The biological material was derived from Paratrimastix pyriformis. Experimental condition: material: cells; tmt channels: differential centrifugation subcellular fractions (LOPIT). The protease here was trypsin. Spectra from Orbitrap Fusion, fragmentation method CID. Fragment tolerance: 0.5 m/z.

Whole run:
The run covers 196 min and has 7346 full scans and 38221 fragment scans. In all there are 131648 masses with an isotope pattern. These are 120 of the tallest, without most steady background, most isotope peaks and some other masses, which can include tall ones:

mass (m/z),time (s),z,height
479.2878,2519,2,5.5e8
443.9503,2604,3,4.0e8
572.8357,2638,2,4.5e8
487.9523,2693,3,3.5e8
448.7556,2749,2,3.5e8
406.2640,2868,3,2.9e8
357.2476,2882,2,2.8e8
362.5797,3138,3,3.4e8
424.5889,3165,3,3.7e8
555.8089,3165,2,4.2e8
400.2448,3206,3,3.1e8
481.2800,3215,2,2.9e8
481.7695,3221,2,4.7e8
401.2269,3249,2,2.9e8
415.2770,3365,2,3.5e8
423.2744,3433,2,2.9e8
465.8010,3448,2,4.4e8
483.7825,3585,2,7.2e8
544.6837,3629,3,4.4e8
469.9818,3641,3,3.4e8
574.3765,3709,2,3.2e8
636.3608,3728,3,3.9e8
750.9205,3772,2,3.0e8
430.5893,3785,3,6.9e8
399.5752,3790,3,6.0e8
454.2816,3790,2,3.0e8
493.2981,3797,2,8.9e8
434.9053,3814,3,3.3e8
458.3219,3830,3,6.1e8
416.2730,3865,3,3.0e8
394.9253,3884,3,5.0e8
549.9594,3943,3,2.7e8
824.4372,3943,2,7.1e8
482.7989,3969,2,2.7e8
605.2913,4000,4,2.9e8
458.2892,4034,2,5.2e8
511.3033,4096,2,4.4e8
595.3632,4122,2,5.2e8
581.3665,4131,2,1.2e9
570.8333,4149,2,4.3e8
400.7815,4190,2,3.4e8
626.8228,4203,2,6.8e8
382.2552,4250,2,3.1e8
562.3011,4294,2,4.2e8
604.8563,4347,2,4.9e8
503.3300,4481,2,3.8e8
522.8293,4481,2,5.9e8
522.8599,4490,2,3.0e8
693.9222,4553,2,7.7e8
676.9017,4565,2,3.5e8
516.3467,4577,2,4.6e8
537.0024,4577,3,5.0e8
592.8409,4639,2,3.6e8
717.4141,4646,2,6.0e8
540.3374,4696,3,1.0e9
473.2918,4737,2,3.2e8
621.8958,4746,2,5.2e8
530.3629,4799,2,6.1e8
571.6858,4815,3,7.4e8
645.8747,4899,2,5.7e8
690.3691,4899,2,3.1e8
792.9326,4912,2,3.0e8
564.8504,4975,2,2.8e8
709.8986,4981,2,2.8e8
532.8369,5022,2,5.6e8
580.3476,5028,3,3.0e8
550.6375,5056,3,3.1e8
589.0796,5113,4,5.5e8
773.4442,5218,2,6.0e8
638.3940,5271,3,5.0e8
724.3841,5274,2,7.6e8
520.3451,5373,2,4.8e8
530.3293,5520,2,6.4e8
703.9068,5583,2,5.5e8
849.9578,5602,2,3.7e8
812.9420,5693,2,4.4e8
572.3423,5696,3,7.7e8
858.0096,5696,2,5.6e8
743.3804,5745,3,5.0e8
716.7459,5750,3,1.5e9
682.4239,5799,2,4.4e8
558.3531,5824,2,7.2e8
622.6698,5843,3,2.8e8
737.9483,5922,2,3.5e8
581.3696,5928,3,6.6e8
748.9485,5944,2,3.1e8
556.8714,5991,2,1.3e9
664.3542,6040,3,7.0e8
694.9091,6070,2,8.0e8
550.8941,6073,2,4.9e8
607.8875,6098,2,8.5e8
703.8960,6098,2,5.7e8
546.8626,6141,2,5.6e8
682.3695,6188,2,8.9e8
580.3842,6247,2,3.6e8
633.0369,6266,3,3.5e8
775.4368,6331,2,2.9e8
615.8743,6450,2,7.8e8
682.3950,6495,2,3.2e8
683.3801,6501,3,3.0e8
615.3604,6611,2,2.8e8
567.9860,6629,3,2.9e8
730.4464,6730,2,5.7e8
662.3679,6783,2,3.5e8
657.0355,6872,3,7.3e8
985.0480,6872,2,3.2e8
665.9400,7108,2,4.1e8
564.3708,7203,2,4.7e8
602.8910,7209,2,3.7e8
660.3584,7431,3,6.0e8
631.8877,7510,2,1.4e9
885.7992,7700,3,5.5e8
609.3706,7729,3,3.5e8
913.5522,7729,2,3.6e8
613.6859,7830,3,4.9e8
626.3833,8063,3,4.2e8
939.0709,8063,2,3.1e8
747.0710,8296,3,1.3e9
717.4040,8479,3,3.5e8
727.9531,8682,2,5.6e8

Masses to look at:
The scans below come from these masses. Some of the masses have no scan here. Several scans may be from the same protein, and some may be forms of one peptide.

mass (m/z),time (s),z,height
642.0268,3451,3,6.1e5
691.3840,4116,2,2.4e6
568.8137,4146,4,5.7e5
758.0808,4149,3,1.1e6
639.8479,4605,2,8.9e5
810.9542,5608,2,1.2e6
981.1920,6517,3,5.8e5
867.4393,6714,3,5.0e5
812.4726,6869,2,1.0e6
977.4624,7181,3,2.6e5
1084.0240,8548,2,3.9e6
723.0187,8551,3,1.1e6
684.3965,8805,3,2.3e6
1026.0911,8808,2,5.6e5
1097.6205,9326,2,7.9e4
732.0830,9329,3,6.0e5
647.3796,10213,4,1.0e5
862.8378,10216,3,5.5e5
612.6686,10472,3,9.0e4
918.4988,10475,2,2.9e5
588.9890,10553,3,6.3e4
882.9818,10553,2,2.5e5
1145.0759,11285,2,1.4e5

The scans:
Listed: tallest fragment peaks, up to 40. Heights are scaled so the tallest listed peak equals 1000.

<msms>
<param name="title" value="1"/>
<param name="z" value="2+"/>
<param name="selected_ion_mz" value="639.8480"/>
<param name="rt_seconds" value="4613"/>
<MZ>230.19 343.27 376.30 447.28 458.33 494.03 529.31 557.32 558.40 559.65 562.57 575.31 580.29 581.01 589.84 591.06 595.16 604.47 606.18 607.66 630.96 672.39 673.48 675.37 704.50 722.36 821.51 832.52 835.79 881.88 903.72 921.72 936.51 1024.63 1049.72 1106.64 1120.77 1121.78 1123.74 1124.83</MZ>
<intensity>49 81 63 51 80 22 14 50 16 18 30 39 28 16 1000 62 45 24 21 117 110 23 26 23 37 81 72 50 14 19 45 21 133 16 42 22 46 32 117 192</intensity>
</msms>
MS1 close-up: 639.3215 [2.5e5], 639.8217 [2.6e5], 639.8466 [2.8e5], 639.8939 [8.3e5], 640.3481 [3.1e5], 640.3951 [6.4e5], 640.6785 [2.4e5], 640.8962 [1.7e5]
Top candidate: (+229.16)-ISYEVDPAR, 65%
Source protein: Ras GTPase-activating protein 3 (PAPYR_13448, A0ABQ8U6K4), if the peptide is right
Ion assignments: y8 or b6 = 936.51, p-H2O++ = 630.96, b4 = 722.36, y3 or b1 = 343.27, y4 = 458.33, b5 = 821.51, y5 = 557.32, y7-NH3 = 832.52, b3-H2O = 575.31, b4-H2O = 704.50, y5 isotope = 558.40

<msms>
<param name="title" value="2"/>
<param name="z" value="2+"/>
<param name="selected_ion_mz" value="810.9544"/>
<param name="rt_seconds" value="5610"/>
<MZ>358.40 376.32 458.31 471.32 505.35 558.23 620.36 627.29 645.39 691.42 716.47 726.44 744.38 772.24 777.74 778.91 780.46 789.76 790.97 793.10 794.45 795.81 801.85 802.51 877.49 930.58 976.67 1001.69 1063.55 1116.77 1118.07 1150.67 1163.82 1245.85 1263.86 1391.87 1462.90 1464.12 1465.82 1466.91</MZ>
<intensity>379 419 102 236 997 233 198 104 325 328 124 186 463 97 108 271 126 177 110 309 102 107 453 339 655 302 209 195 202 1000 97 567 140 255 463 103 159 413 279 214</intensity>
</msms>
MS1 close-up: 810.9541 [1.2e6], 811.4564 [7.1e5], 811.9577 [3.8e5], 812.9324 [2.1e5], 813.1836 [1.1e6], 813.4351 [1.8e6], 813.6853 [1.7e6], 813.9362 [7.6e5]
Top candidate: (+229.16)-QISSVWADEK(+229.16), 99%
Source protein: Peptidyl-prolyl cis-trans isomerase (PAPYR_1991, A0ABQ8UQI4)
Ion assignments: b8 = 1116.77, y2 = 505.35, y5 = 877.49, y8 = 1150.67, b5 = 744.38, y9 = 1263.86, p-H2O++ = 801.85, y1 = 376.32, b1 or y1-H2O = 358.40, y4 = 691.42, b4 = 645.39, b6 = 930.58, b2 = 471.32, y6 = 976.67, y7 = 1063.55, y3 = 620.36, b7 = 1001.69, b5-H2O = 726.44, a5 = 716.47, b4-H2O = 627.29

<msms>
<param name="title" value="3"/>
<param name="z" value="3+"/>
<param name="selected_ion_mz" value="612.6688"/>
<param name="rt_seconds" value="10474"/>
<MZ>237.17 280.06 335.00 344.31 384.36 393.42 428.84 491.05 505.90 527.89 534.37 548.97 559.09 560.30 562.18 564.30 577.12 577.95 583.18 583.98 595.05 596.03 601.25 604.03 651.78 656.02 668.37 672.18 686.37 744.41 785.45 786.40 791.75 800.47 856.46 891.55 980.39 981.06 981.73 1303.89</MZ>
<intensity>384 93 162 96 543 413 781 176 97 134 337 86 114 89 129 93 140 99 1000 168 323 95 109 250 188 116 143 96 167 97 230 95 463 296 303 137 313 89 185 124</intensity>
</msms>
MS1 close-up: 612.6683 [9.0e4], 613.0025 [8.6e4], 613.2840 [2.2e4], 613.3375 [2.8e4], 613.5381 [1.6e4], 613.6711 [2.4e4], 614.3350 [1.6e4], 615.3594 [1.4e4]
Top candidate: (+229.16)-AANVTVAPYWPSLFA, 90%
Source protein: 60S acidic ribosomal protein P1 (PAPYR_11748, A0ABQ8U5K9)
Ion assignments: b7++ = 428.84, b13-H2O++ = 791.75, b6++ = 393.42, y2 = 237.17, y5 = 534.37, y8 = 980.39, b7 = 856.46, b13++ = 800.47, b6 = 785.45, b10++ = 651.78, b5 = 686.37, b5-H2O = 668.37, b9++ = 559.09, a2 = 344.31, b6 isotope = 786.40

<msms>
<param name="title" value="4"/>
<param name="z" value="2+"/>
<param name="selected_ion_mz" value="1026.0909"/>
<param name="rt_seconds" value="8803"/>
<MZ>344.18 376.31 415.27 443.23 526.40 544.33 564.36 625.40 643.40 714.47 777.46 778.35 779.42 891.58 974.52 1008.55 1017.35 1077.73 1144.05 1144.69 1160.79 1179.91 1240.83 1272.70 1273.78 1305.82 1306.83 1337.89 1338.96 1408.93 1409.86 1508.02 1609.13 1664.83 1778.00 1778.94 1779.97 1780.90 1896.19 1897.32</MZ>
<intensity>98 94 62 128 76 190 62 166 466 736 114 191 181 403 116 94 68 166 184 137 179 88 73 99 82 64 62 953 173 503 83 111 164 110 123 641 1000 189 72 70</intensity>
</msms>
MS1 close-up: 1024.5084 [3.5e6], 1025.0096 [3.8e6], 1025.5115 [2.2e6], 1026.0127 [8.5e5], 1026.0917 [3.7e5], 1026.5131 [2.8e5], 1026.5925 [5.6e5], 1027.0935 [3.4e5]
Top candidate: (+229.16)-NVTVAPYWPSLFAK(+229.16), 99%
Source protein: 60S acidic ribosomal protein P1 (PAPYR_11748, A0ABQ8U5K9)
Ion assignments: y9 = 1337.89, b5 = 714.47, y10 = 1408.93, b4 = 643.40, y6 = 891.58, b3 = 544.33, b8 = 1160.79, y9 isotope = 1338.96, y7 = 1077.73, b4-H2O = 625.40, y12 = 1609.13, b2 = 443.23, b7 = 974.52, y5-NH3 = 777.46, y11 = 1508.02, b1 = 344.18, y1 = 376.31, y10 isotope = 1409.86, b3-H2O = 526.40, p-H2O++ = 1017.35, a2 = 415.27

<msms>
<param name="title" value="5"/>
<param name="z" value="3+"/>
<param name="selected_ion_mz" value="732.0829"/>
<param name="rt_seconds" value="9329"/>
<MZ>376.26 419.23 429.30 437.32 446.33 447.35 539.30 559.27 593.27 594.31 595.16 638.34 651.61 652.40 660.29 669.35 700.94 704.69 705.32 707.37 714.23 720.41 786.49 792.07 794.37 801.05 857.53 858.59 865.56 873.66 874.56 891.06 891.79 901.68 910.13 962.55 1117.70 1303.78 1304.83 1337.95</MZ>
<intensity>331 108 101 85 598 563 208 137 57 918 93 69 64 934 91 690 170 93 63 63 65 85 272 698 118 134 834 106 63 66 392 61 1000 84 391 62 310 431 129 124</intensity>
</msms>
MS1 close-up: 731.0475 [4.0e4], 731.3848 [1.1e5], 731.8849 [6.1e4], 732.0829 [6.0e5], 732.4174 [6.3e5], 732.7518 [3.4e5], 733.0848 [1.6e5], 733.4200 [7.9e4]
Relative to scan 4, this peptide measures about 143.06 Da heavier. Shared peaks include scan 4's y1, y6 and y9. Moved by the same mass: scan 4's b4 to 786.49 (b6 here), b5 to 857.53 (b7 here), b7 to 1117.70 (b9 here), b8 to 1303.78 (b10 here).
Top candidate: (+229.16)-AAN(+0.98)VTVAPYWPSLFAK(+229.16), 90%
Source protein: 60S acidic ribosomal protein P1 (PAPYR_11748, A0ABQ8U5K9)
Ion assignments: y6 = 891.79, b10++ = 652.40, y3 = 594.31, b7 = 857.53, b13-H2O++ = 792.07, y9++ = 669.35, y6++ = 446.33, b10 = 1303.78, b14++ = 874.56, b15++ = 910.13, y1 = 376.26, b9 = 1117.70, b6 = 786.49, y7++ = 539.30, b11++ = 700.94, b9++ = 559.27, b13++ = 801.05, b10 isotope = 1304.83, y9 = 1337.95, y5 = 794.37, b7 isotope = 858.59, y2-H2O or b7++ = 429.30, y10++ = 704.69, y3 isotope = 595.16, y6-H2O = 873.66, b14-H2O++ = 865.56, y4 = 707.37

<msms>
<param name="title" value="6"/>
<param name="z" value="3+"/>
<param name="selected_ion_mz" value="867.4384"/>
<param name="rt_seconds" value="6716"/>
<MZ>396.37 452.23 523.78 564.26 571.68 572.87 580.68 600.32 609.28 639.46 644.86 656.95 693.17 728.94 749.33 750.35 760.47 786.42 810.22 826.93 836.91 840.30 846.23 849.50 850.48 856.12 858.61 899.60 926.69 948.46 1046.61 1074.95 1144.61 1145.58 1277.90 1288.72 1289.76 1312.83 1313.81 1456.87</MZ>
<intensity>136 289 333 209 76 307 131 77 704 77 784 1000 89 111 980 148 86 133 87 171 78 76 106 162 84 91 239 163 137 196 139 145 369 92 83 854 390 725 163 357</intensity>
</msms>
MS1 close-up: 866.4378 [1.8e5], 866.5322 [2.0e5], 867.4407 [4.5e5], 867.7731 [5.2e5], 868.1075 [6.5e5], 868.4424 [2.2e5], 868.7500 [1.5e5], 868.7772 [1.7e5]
Top candidate: (+229.16)-NVDDLLM(+15.99)GGGAPAPVAQPEAPAHAG, 90%
Source protein: 60S acidic ribosomal protein P1 (PAPYR_11748, A0ABQ8U5K9)
Ion assignments: y14++ = 656.95, y8 = 749.33, b11 = 1288.72, b11++ = 644.86, y14 = 1312.83, b11 isotope = 1289.76, y12 = 1144.61, b13 = 1456.87, y12++ = 572.87, y5 = 452.23, y10 = 948.46, b15++ = 826.93, b6 = 899.60, y14 isotope = 1313.81, y8 isotope = 750.35, b20++ = 1074.95, b7 = 1046.61, b17++ = 926.69, b5 = 786.42, b13++ = 728.94, y12 isotope = 1145.58

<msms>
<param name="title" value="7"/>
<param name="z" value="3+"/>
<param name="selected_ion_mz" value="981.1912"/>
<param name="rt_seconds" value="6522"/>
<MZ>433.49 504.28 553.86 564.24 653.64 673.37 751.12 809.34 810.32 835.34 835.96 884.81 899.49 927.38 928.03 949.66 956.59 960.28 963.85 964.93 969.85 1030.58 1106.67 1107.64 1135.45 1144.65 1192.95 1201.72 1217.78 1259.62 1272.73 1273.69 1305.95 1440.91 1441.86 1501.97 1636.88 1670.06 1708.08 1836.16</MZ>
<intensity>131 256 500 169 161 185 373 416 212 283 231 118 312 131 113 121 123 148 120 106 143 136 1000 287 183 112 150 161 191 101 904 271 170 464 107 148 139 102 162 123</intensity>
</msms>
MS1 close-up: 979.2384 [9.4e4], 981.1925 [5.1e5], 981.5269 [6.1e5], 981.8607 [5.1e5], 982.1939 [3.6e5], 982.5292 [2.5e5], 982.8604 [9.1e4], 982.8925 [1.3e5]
Top candidate: (+229.16)-NVDDLLMGGGAPAPVAQPEAPAHAGK(+229.16), 99%
Source protein: 60S acidic ribosomal protein P1 (PAPYR_11748, A0ABQ8U5K9)
Ion assignments: y9 = 1106.67, b11 = 1272.73, y9++ = 553.86, b13 = 1440.91, y6 = 809.34, y13++ or y22-H2O+++ = 751.12, b6 or y17++ = 899.49, y9 isotope = 1107.64, y15++ = 835.34, b11 isotope = 1273.69, y3 = 504.28, y6 isotope = 810.32, y10-NH3 = 1217.78, b4 = 673.37, y22++ = 1135.45, y11 = 1305.95, b16 = 1708.08, b10 = 1201.72, y11++ = 653.64, y23++ = 1192.95, y13 = 1501.97, b15 = 1636.88, b7 = 1030.58, y2 = 433.49, b17 = 1836.16, y19++ = 956.59, y18++ = 928.03, b9 = 1144.65, b13 isotope = 1441.86, y15 = 1670.06

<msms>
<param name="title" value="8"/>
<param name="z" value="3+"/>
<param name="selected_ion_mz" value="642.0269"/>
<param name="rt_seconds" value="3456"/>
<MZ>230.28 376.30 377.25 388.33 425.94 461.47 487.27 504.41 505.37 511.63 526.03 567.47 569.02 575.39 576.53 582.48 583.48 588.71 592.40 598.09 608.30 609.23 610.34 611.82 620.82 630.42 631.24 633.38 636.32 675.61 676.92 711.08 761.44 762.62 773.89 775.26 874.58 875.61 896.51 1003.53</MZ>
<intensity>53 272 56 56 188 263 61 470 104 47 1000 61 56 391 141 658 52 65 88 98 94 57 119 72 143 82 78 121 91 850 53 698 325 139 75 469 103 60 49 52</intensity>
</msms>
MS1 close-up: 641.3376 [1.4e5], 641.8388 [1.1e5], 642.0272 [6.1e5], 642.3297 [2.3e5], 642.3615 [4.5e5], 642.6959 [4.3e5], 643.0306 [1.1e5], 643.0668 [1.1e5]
Top candidate: (+229.16)-QLHGGQAEIDAAQK(+229.16), 99%
Source protein: Uncharacterized protein (PAPYR_1356, A0ABQ8UTL2)
Ion assignments: b8++ = 526.03, b11++ = 675.61, b12++ = 711.08, b9++ = 582.48, y2 = 504.41, b13++ = 775.26, y3 = 575.39, y5 = 761.44, y1 = 376.30, b7++ = 461.47, b6++ = 425.94, y3 isotope = 576.53, y5 isotope = 762.62, y2 isotope = 505.37, y6 = 874.58, b3 = 608.30, p-H2O+++ = 636.32, y10++ = 630.42, y2-NH3 = 487.27, y6 isotope = 875.61, y1 isotope = 377.25, y7 = 1003.53

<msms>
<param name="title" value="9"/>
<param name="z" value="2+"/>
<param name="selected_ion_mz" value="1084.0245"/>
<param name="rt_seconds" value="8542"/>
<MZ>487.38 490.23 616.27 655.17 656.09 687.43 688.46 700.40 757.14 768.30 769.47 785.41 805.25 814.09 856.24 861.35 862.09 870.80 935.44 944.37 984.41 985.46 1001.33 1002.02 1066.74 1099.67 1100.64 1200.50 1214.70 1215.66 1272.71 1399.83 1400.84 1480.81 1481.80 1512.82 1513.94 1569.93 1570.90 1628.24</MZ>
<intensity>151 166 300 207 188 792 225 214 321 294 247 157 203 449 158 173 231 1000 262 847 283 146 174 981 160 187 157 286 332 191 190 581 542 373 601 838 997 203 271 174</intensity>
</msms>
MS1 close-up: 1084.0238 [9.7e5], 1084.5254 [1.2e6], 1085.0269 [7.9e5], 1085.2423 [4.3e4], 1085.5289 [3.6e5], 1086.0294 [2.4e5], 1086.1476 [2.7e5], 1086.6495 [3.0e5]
Top candidate: K(+229.16)EEAPAEDDGGALGGLFDF, 95% or (+229.16)-KEEAPAEDDGGALGGLFDF, 5%
Source protein: 60S acidic ribosomal protein P1 (PAPYR_11748, A0ABQ8U5K9)
Ion assignments (top candidate): b16++ = 870.80, b17++ = 944.37, b13 = 1512.82, b4 = 687.43, b12 = 1399.83, b12 isotope = 1400.84, b15++ = 814.09, y15 = 1480.81, b9 = 1214.70, b13++ = 757.14, b3 = 616.27, y7 = 768.30, b7 = 984.41, b4 isotope = 688.46, b12++ = 700.40, y6 = 655.17, b14 = 1569.93, b9 isotope = 1215.66, b8 = 1099.67, b14++ = 785.41, b8 isotope = 1100.64, b2 = 487.38, b7 isotope = 985.46

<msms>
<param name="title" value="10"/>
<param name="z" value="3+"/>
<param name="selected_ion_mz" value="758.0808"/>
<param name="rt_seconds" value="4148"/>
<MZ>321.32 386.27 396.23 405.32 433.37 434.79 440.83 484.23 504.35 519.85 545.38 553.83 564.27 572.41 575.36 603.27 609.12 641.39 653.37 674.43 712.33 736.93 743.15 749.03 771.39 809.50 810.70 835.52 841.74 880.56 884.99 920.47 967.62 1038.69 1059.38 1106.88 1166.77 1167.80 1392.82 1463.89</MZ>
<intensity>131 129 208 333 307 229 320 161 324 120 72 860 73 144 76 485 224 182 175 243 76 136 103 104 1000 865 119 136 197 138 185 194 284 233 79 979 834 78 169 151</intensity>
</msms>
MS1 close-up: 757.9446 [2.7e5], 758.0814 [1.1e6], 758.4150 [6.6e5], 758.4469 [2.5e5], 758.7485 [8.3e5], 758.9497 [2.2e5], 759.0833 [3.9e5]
Relative to scan 7, the neutral mass is about 669.33 Da lighter. Recurring here: that scan's y2, y3, y6, y9, y9++, y11++ and y15++. Shifted by that mass: scan 7's b11 to 603.27 (b5 here), b13 to 771.39 (b7 here), b15 to 967.62 (b9 here), b16 to 1038.69 (b10 here), b17 to 1166.77 (b11 here).
Top candidate: (+229.16)-MGGGAPAPVAQPEAPAHAGK(+229.16), 99%
Source protein: 60S acidic ribosomal protein P1 (PAPYR_11748, A0ABQ8U5K9)
Ion assignments: b7 = 771.39, y9 = 1106.88, y6 = 809.50, y9++ = 553.83, b11 = 1166.77, b5 = 603.27, y6++ = 405.32, y3 = 504.35, y7++ = 440.83, y2 = 433.37, b9 = 967.62, b10 = 1038.69, b8++ = 434.79, y10-H2O++ = 609.12, b18++ = 920.47, b17++ = 884.99, y4 = 641.39, y11++ = 653.37, b13 = 1392.82, b14 = 1463.89, y7 = 880.56, y15++ = 835.52, y4++ = 321.32, b7++ = 386.27, b10++ = 519.85, y6 isotope = 810.70, b11 isotope = 1167.80, y5 = 712.33

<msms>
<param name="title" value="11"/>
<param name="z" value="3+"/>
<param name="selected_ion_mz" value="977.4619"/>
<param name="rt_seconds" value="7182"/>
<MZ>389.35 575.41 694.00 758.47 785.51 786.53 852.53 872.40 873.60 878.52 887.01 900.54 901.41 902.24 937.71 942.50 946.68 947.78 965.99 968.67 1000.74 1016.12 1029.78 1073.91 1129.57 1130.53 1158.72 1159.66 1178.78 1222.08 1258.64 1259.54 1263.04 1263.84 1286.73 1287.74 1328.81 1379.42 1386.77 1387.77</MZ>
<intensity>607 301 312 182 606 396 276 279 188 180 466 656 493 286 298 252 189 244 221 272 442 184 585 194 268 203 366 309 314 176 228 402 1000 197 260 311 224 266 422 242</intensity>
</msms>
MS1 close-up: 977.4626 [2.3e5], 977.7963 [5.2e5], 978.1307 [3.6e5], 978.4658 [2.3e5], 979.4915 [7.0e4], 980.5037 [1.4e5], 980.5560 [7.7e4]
Top candidate: (+229.16)-GAGAEGAEGAEEGAEEGAEEDPLSVLTR, 90%
Source protein: Uncharacterized protein (PAPYR_3073, A0ABQ8USX4)
Ion assignments: y8 = 900.54, y3 = 389.35, y7 = 785.51, y9 or y20++ = 1029.78, b18++ = 887.01, b14 = 1386.77, y7 isotope = 786.53, y10 or y23++ = 1158.72, b23++ = 1178.78, b14++ = 694.00, y5 = 575.41, b8 = 872.40, b11 = 1129.57, y12 = 1286.73, b19-H2O++ = 942.50, b14 isotope = 1387.77, b12 or y25++ = 1258.64, y18++ = 965.99, b11 isotope = 1130.53, b21++ = 1073.91, b20++ = 1016.12, b15++ = 758.47, b24++ = 1222.08

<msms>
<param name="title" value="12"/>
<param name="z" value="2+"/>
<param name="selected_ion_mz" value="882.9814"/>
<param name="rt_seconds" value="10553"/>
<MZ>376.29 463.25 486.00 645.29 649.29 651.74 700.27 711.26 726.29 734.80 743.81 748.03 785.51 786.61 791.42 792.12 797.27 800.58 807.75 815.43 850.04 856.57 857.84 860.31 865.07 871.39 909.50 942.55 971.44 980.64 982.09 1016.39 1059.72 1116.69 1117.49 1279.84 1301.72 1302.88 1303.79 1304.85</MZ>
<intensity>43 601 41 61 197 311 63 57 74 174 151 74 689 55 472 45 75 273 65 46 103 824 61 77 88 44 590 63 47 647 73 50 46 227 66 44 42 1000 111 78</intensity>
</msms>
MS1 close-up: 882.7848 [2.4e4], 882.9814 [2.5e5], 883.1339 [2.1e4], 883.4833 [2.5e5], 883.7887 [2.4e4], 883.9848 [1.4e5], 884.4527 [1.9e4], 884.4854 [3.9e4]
Against scan 3, this peptide measures about 71.04 Da lighter. Shared peaks include scan 3's b6 and b7. Shifted by that mass: scan 3's y5 to 463.25 (y4 here), y8 to 909.50 (y7 here).
Top candidate: (+229.16)-AANVTVAPYWPSLF, 90%
Source protein: 60S acidic ribosomal protein P1 (PAPYR_11748, A0ABQ8U5K9)
Ion assignments: b10 = 1302.88, b7 = 856.57, b6 = 785.51, y8 = 980.64, y4 = 463.25, y7 = 909.50, b9 = 1116.69, y5 = 649.29, b10 isotope = 1303.79, b9 isotope = 1117.49, b6 isotope = 786.61, y11 = 1279.84

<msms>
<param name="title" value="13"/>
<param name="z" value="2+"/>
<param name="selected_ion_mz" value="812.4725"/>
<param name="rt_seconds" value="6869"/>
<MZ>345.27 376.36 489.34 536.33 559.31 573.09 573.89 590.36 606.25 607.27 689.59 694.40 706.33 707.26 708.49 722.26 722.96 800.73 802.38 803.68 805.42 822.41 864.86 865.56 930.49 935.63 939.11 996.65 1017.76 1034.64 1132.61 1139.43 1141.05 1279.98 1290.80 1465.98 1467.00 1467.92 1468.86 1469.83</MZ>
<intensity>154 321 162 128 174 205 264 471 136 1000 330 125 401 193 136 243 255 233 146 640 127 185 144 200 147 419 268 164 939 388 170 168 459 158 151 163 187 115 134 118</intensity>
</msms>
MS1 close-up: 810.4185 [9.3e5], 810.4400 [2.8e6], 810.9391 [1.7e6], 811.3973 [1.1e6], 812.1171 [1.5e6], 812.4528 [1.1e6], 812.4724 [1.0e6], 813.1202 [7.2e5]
Top candidate: (+229.16)-DFDSQLVTLK(+229.16), 99%
Source protein: Uncharacterized protein (PAPYR_1356, A0ABQ8UTL2)
Ion assignments: b3 = 607.27, y7 = 1017.76, p-H2O++ = 803.68, y3 = 590.36, b6 = 935.63, b7 = 1034.64, y4 = 689.59, y1 = 376.36, b5 = 822.41, y8 = 1132.61, y2 = 489.34, y9 = 1279.98, b1 = 345.27, b5-NH3 = 805.42, b4 = 694.40

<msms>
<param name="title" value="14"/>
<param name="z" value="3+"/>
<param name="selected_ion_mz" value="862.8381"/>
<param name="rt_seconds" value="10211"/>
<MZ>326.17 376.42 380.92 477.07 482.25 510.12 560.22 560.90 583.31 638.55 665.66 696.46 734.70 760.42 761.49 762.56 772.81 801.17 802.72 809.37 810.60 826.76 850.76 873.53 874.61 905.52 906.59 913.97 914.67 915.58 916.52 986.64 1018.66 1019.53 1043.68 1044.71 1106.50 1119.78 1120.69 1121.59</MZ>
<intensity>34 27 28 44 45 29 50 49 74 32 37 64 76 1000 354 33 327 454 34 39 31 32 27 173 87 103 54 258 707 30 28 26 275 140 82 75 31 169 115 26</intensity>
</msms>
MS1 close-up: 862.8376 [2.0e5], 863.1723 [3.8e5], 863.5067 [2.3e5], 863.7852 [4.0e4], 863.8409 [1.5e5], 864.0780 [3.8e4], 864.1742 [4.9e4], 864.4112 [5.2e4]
Top candidate: (+229.16)-FFNPAVITPIDVGILPADTK(+229.16), 99%
Source protein: Ras GTPase-activating protein 3 (PAPYR_13448, A0ABQ8U6K4)
Ion assignments: y5 = 760.42, b13++ = 801.17, y5 isotope = 761.49, b12++ = 772.81, b7 = 1018.66, b15++ = 913.97, y6 = 873.53, b8 = 1119.78, b7 isotope = 1019.53, b8 isotope = 1120.69, b6 = 905.52, y6 isotope = 874.61, y8 = 1043.68, y12++ = 734.70, b6 isotope = 906.59, y5++ = 380.92, y1 = 376.42, y7 = 986.64

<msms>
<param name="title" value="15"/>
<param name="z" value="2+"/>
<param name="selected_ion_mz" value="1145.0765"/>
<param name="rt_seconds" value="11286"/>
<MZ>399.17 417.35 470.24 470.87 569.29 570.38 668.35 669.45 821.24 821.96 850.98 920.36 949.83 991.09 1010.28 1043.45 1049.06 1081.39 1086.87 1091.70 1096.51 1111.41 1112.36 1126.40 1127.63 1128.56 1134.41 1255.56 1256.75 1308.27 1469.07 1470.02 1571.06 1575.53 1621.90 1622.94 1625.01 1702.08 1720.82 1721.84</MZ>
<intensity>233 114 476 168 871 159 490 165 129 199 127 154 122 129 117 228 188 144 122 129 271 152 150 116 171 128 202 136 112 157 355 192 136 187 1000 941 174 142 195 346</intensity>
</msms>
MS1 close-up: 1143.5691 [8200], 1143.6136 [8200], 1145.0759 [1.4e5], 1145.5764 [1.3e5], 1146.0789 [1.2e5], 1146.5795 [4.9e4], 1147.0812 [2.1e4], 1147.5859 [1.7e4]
Top candidate: no reliable match

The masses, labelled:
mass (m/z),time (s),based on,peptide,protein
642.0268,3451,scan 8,(+229.16)-QLHGGQAEIDAAQK(+229.16),Uncharacterized protein (A0ABQ8UTL2)
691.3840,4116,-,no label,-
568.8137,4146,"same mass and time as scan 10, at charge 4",(+229.16)-MGGGAPAPVAQPEAPAHAGK(+229.16),60S acidic ribosomal protein P1 (A0ABQ8U5K9)
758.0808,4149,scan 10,(+229.16)-MGGGAPAPVAQPEAPAHAGK(+229.16),60S acidic ribosomal protein P1 (A0ABQ8U5K9)
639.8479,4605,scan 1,(+229.16)-ISYEVDPAR (uncertain),"Ras GTPase-activating protein 3 (A0ABQ8U6K4), if the peptide is right"
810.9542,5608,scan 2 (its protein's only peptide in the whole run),(+229.16)-QISSVWADEK(+229.16),Peptidyl-prolyl cis-trans isomerase (A0ABQ8UQI4) (rests on one peptide)
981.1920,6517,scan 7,(+229.16)-NVDDLLMGGGAPAPVAQPEAPAHAGK(+229.16),60S acidic ribosomal protein P1 (A0ABQ8U5K9)
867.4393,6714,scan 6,(+229.16)-NVDDLLM(+15.99)GGGAPAPVAQPEAPAHAG,60S acidic ribosomal protein P1 (A0ABQ8U5K9)
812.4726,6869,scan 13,(+229.16)-DFDSQLVTLK(+229.16),Uncharacterized protein (A0ABQ8UTL2)
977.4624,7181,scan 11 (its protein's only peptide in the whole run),(+229.16)-GAGAEGAEGAEEGAEEGAEEDPLSVLTR,Uncharacterized protein (A0ABQ8USX4) (rests on one peptide)
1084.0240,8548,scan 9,K(+229.16)EEAPAEDDGGALGGLFDF (site uncertain),60S acidic ribosomal protein P1 (A0ABQ8U5K9)
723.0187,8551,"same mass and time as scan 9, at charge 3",K(+229.16)EEAPAEDDGGALGGLFDF (site uncertain),60S acidic ribosomal protein P1 (A0ABQ8U5K9)
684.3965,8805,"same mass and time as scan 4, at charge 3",(+229.16)-NVTVAPYWPSLFAK(+229.16),60S acidic ribosomal protein P1 (A0ABQ8U5K9)
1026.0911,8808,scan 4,(+229.16)-NVTVAPYWPSLFAK(+229.16),60S acidic ribosomal protein P1 (A0ABQ8U5K9)
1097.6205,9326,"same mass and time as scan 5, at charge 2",(+229.16)-AAN(+0.98)VTVAPYWPSLFAK(+229.16),60S acidic ribosomal protein P1 (A0ABQ8U5K9)
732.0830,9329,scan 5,(+229.16)-AAN(+0.98)VTVAPYWPSLFAK(+229.16),60S acidic ribosomal protein P1 (A0ABQ8U5K9)
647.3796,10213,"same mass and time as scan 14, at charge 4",(+229.16)-FFNPAVITPIDVGILPADTK(+229.16),Ras GTPase-activating protein 3 (A0ABQ8U6K4)
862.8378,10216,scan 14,(+229.16)-FFNPAVITPIDVGILPADTK(+229.16),Ras GTPase-activating protein 3 (A0ABQ8U6K4)
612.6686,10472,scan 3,(+229.16)-AANVTVAPYWPSLFA,60S acidic ribosomal protein P1 (A0ABQ8U5K9)
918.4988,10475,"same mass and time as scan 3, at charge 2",(+229.16)-AANVTVAPYWPSLFA,60S acidic ribosomal protein P1 (A0ABQ8U5K9)
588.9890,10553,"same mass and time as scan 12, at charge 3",(+229.16)-AANVTVAPYWPSLF,60S acidic ribosomal protein P1 (A0ABQ8U5K9)
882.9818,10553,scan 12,(+229.16)-AANVTVAPYWPSLF,60S acidic ribosomal protein P1 (A0ABQ8U5K9)
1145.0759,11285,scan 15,no label,-

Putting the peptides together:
- Scans 3, 4, 5, 6, 7, 9, 10 and 12: 8 peptides of 60S acidic ribosomal protein P1 (PAPYR_11748, A0ABQ8U5K9). These scans cover residues 34-49, 55-80 and 96-114 of its 114 residues.
- Scans 8 and 13: 2 peptides of Uncharacterized protein (PAPYR_1356, A0ABQ8UTL2). These scans cover residues 94-103 and 266-279 of its 546 residues.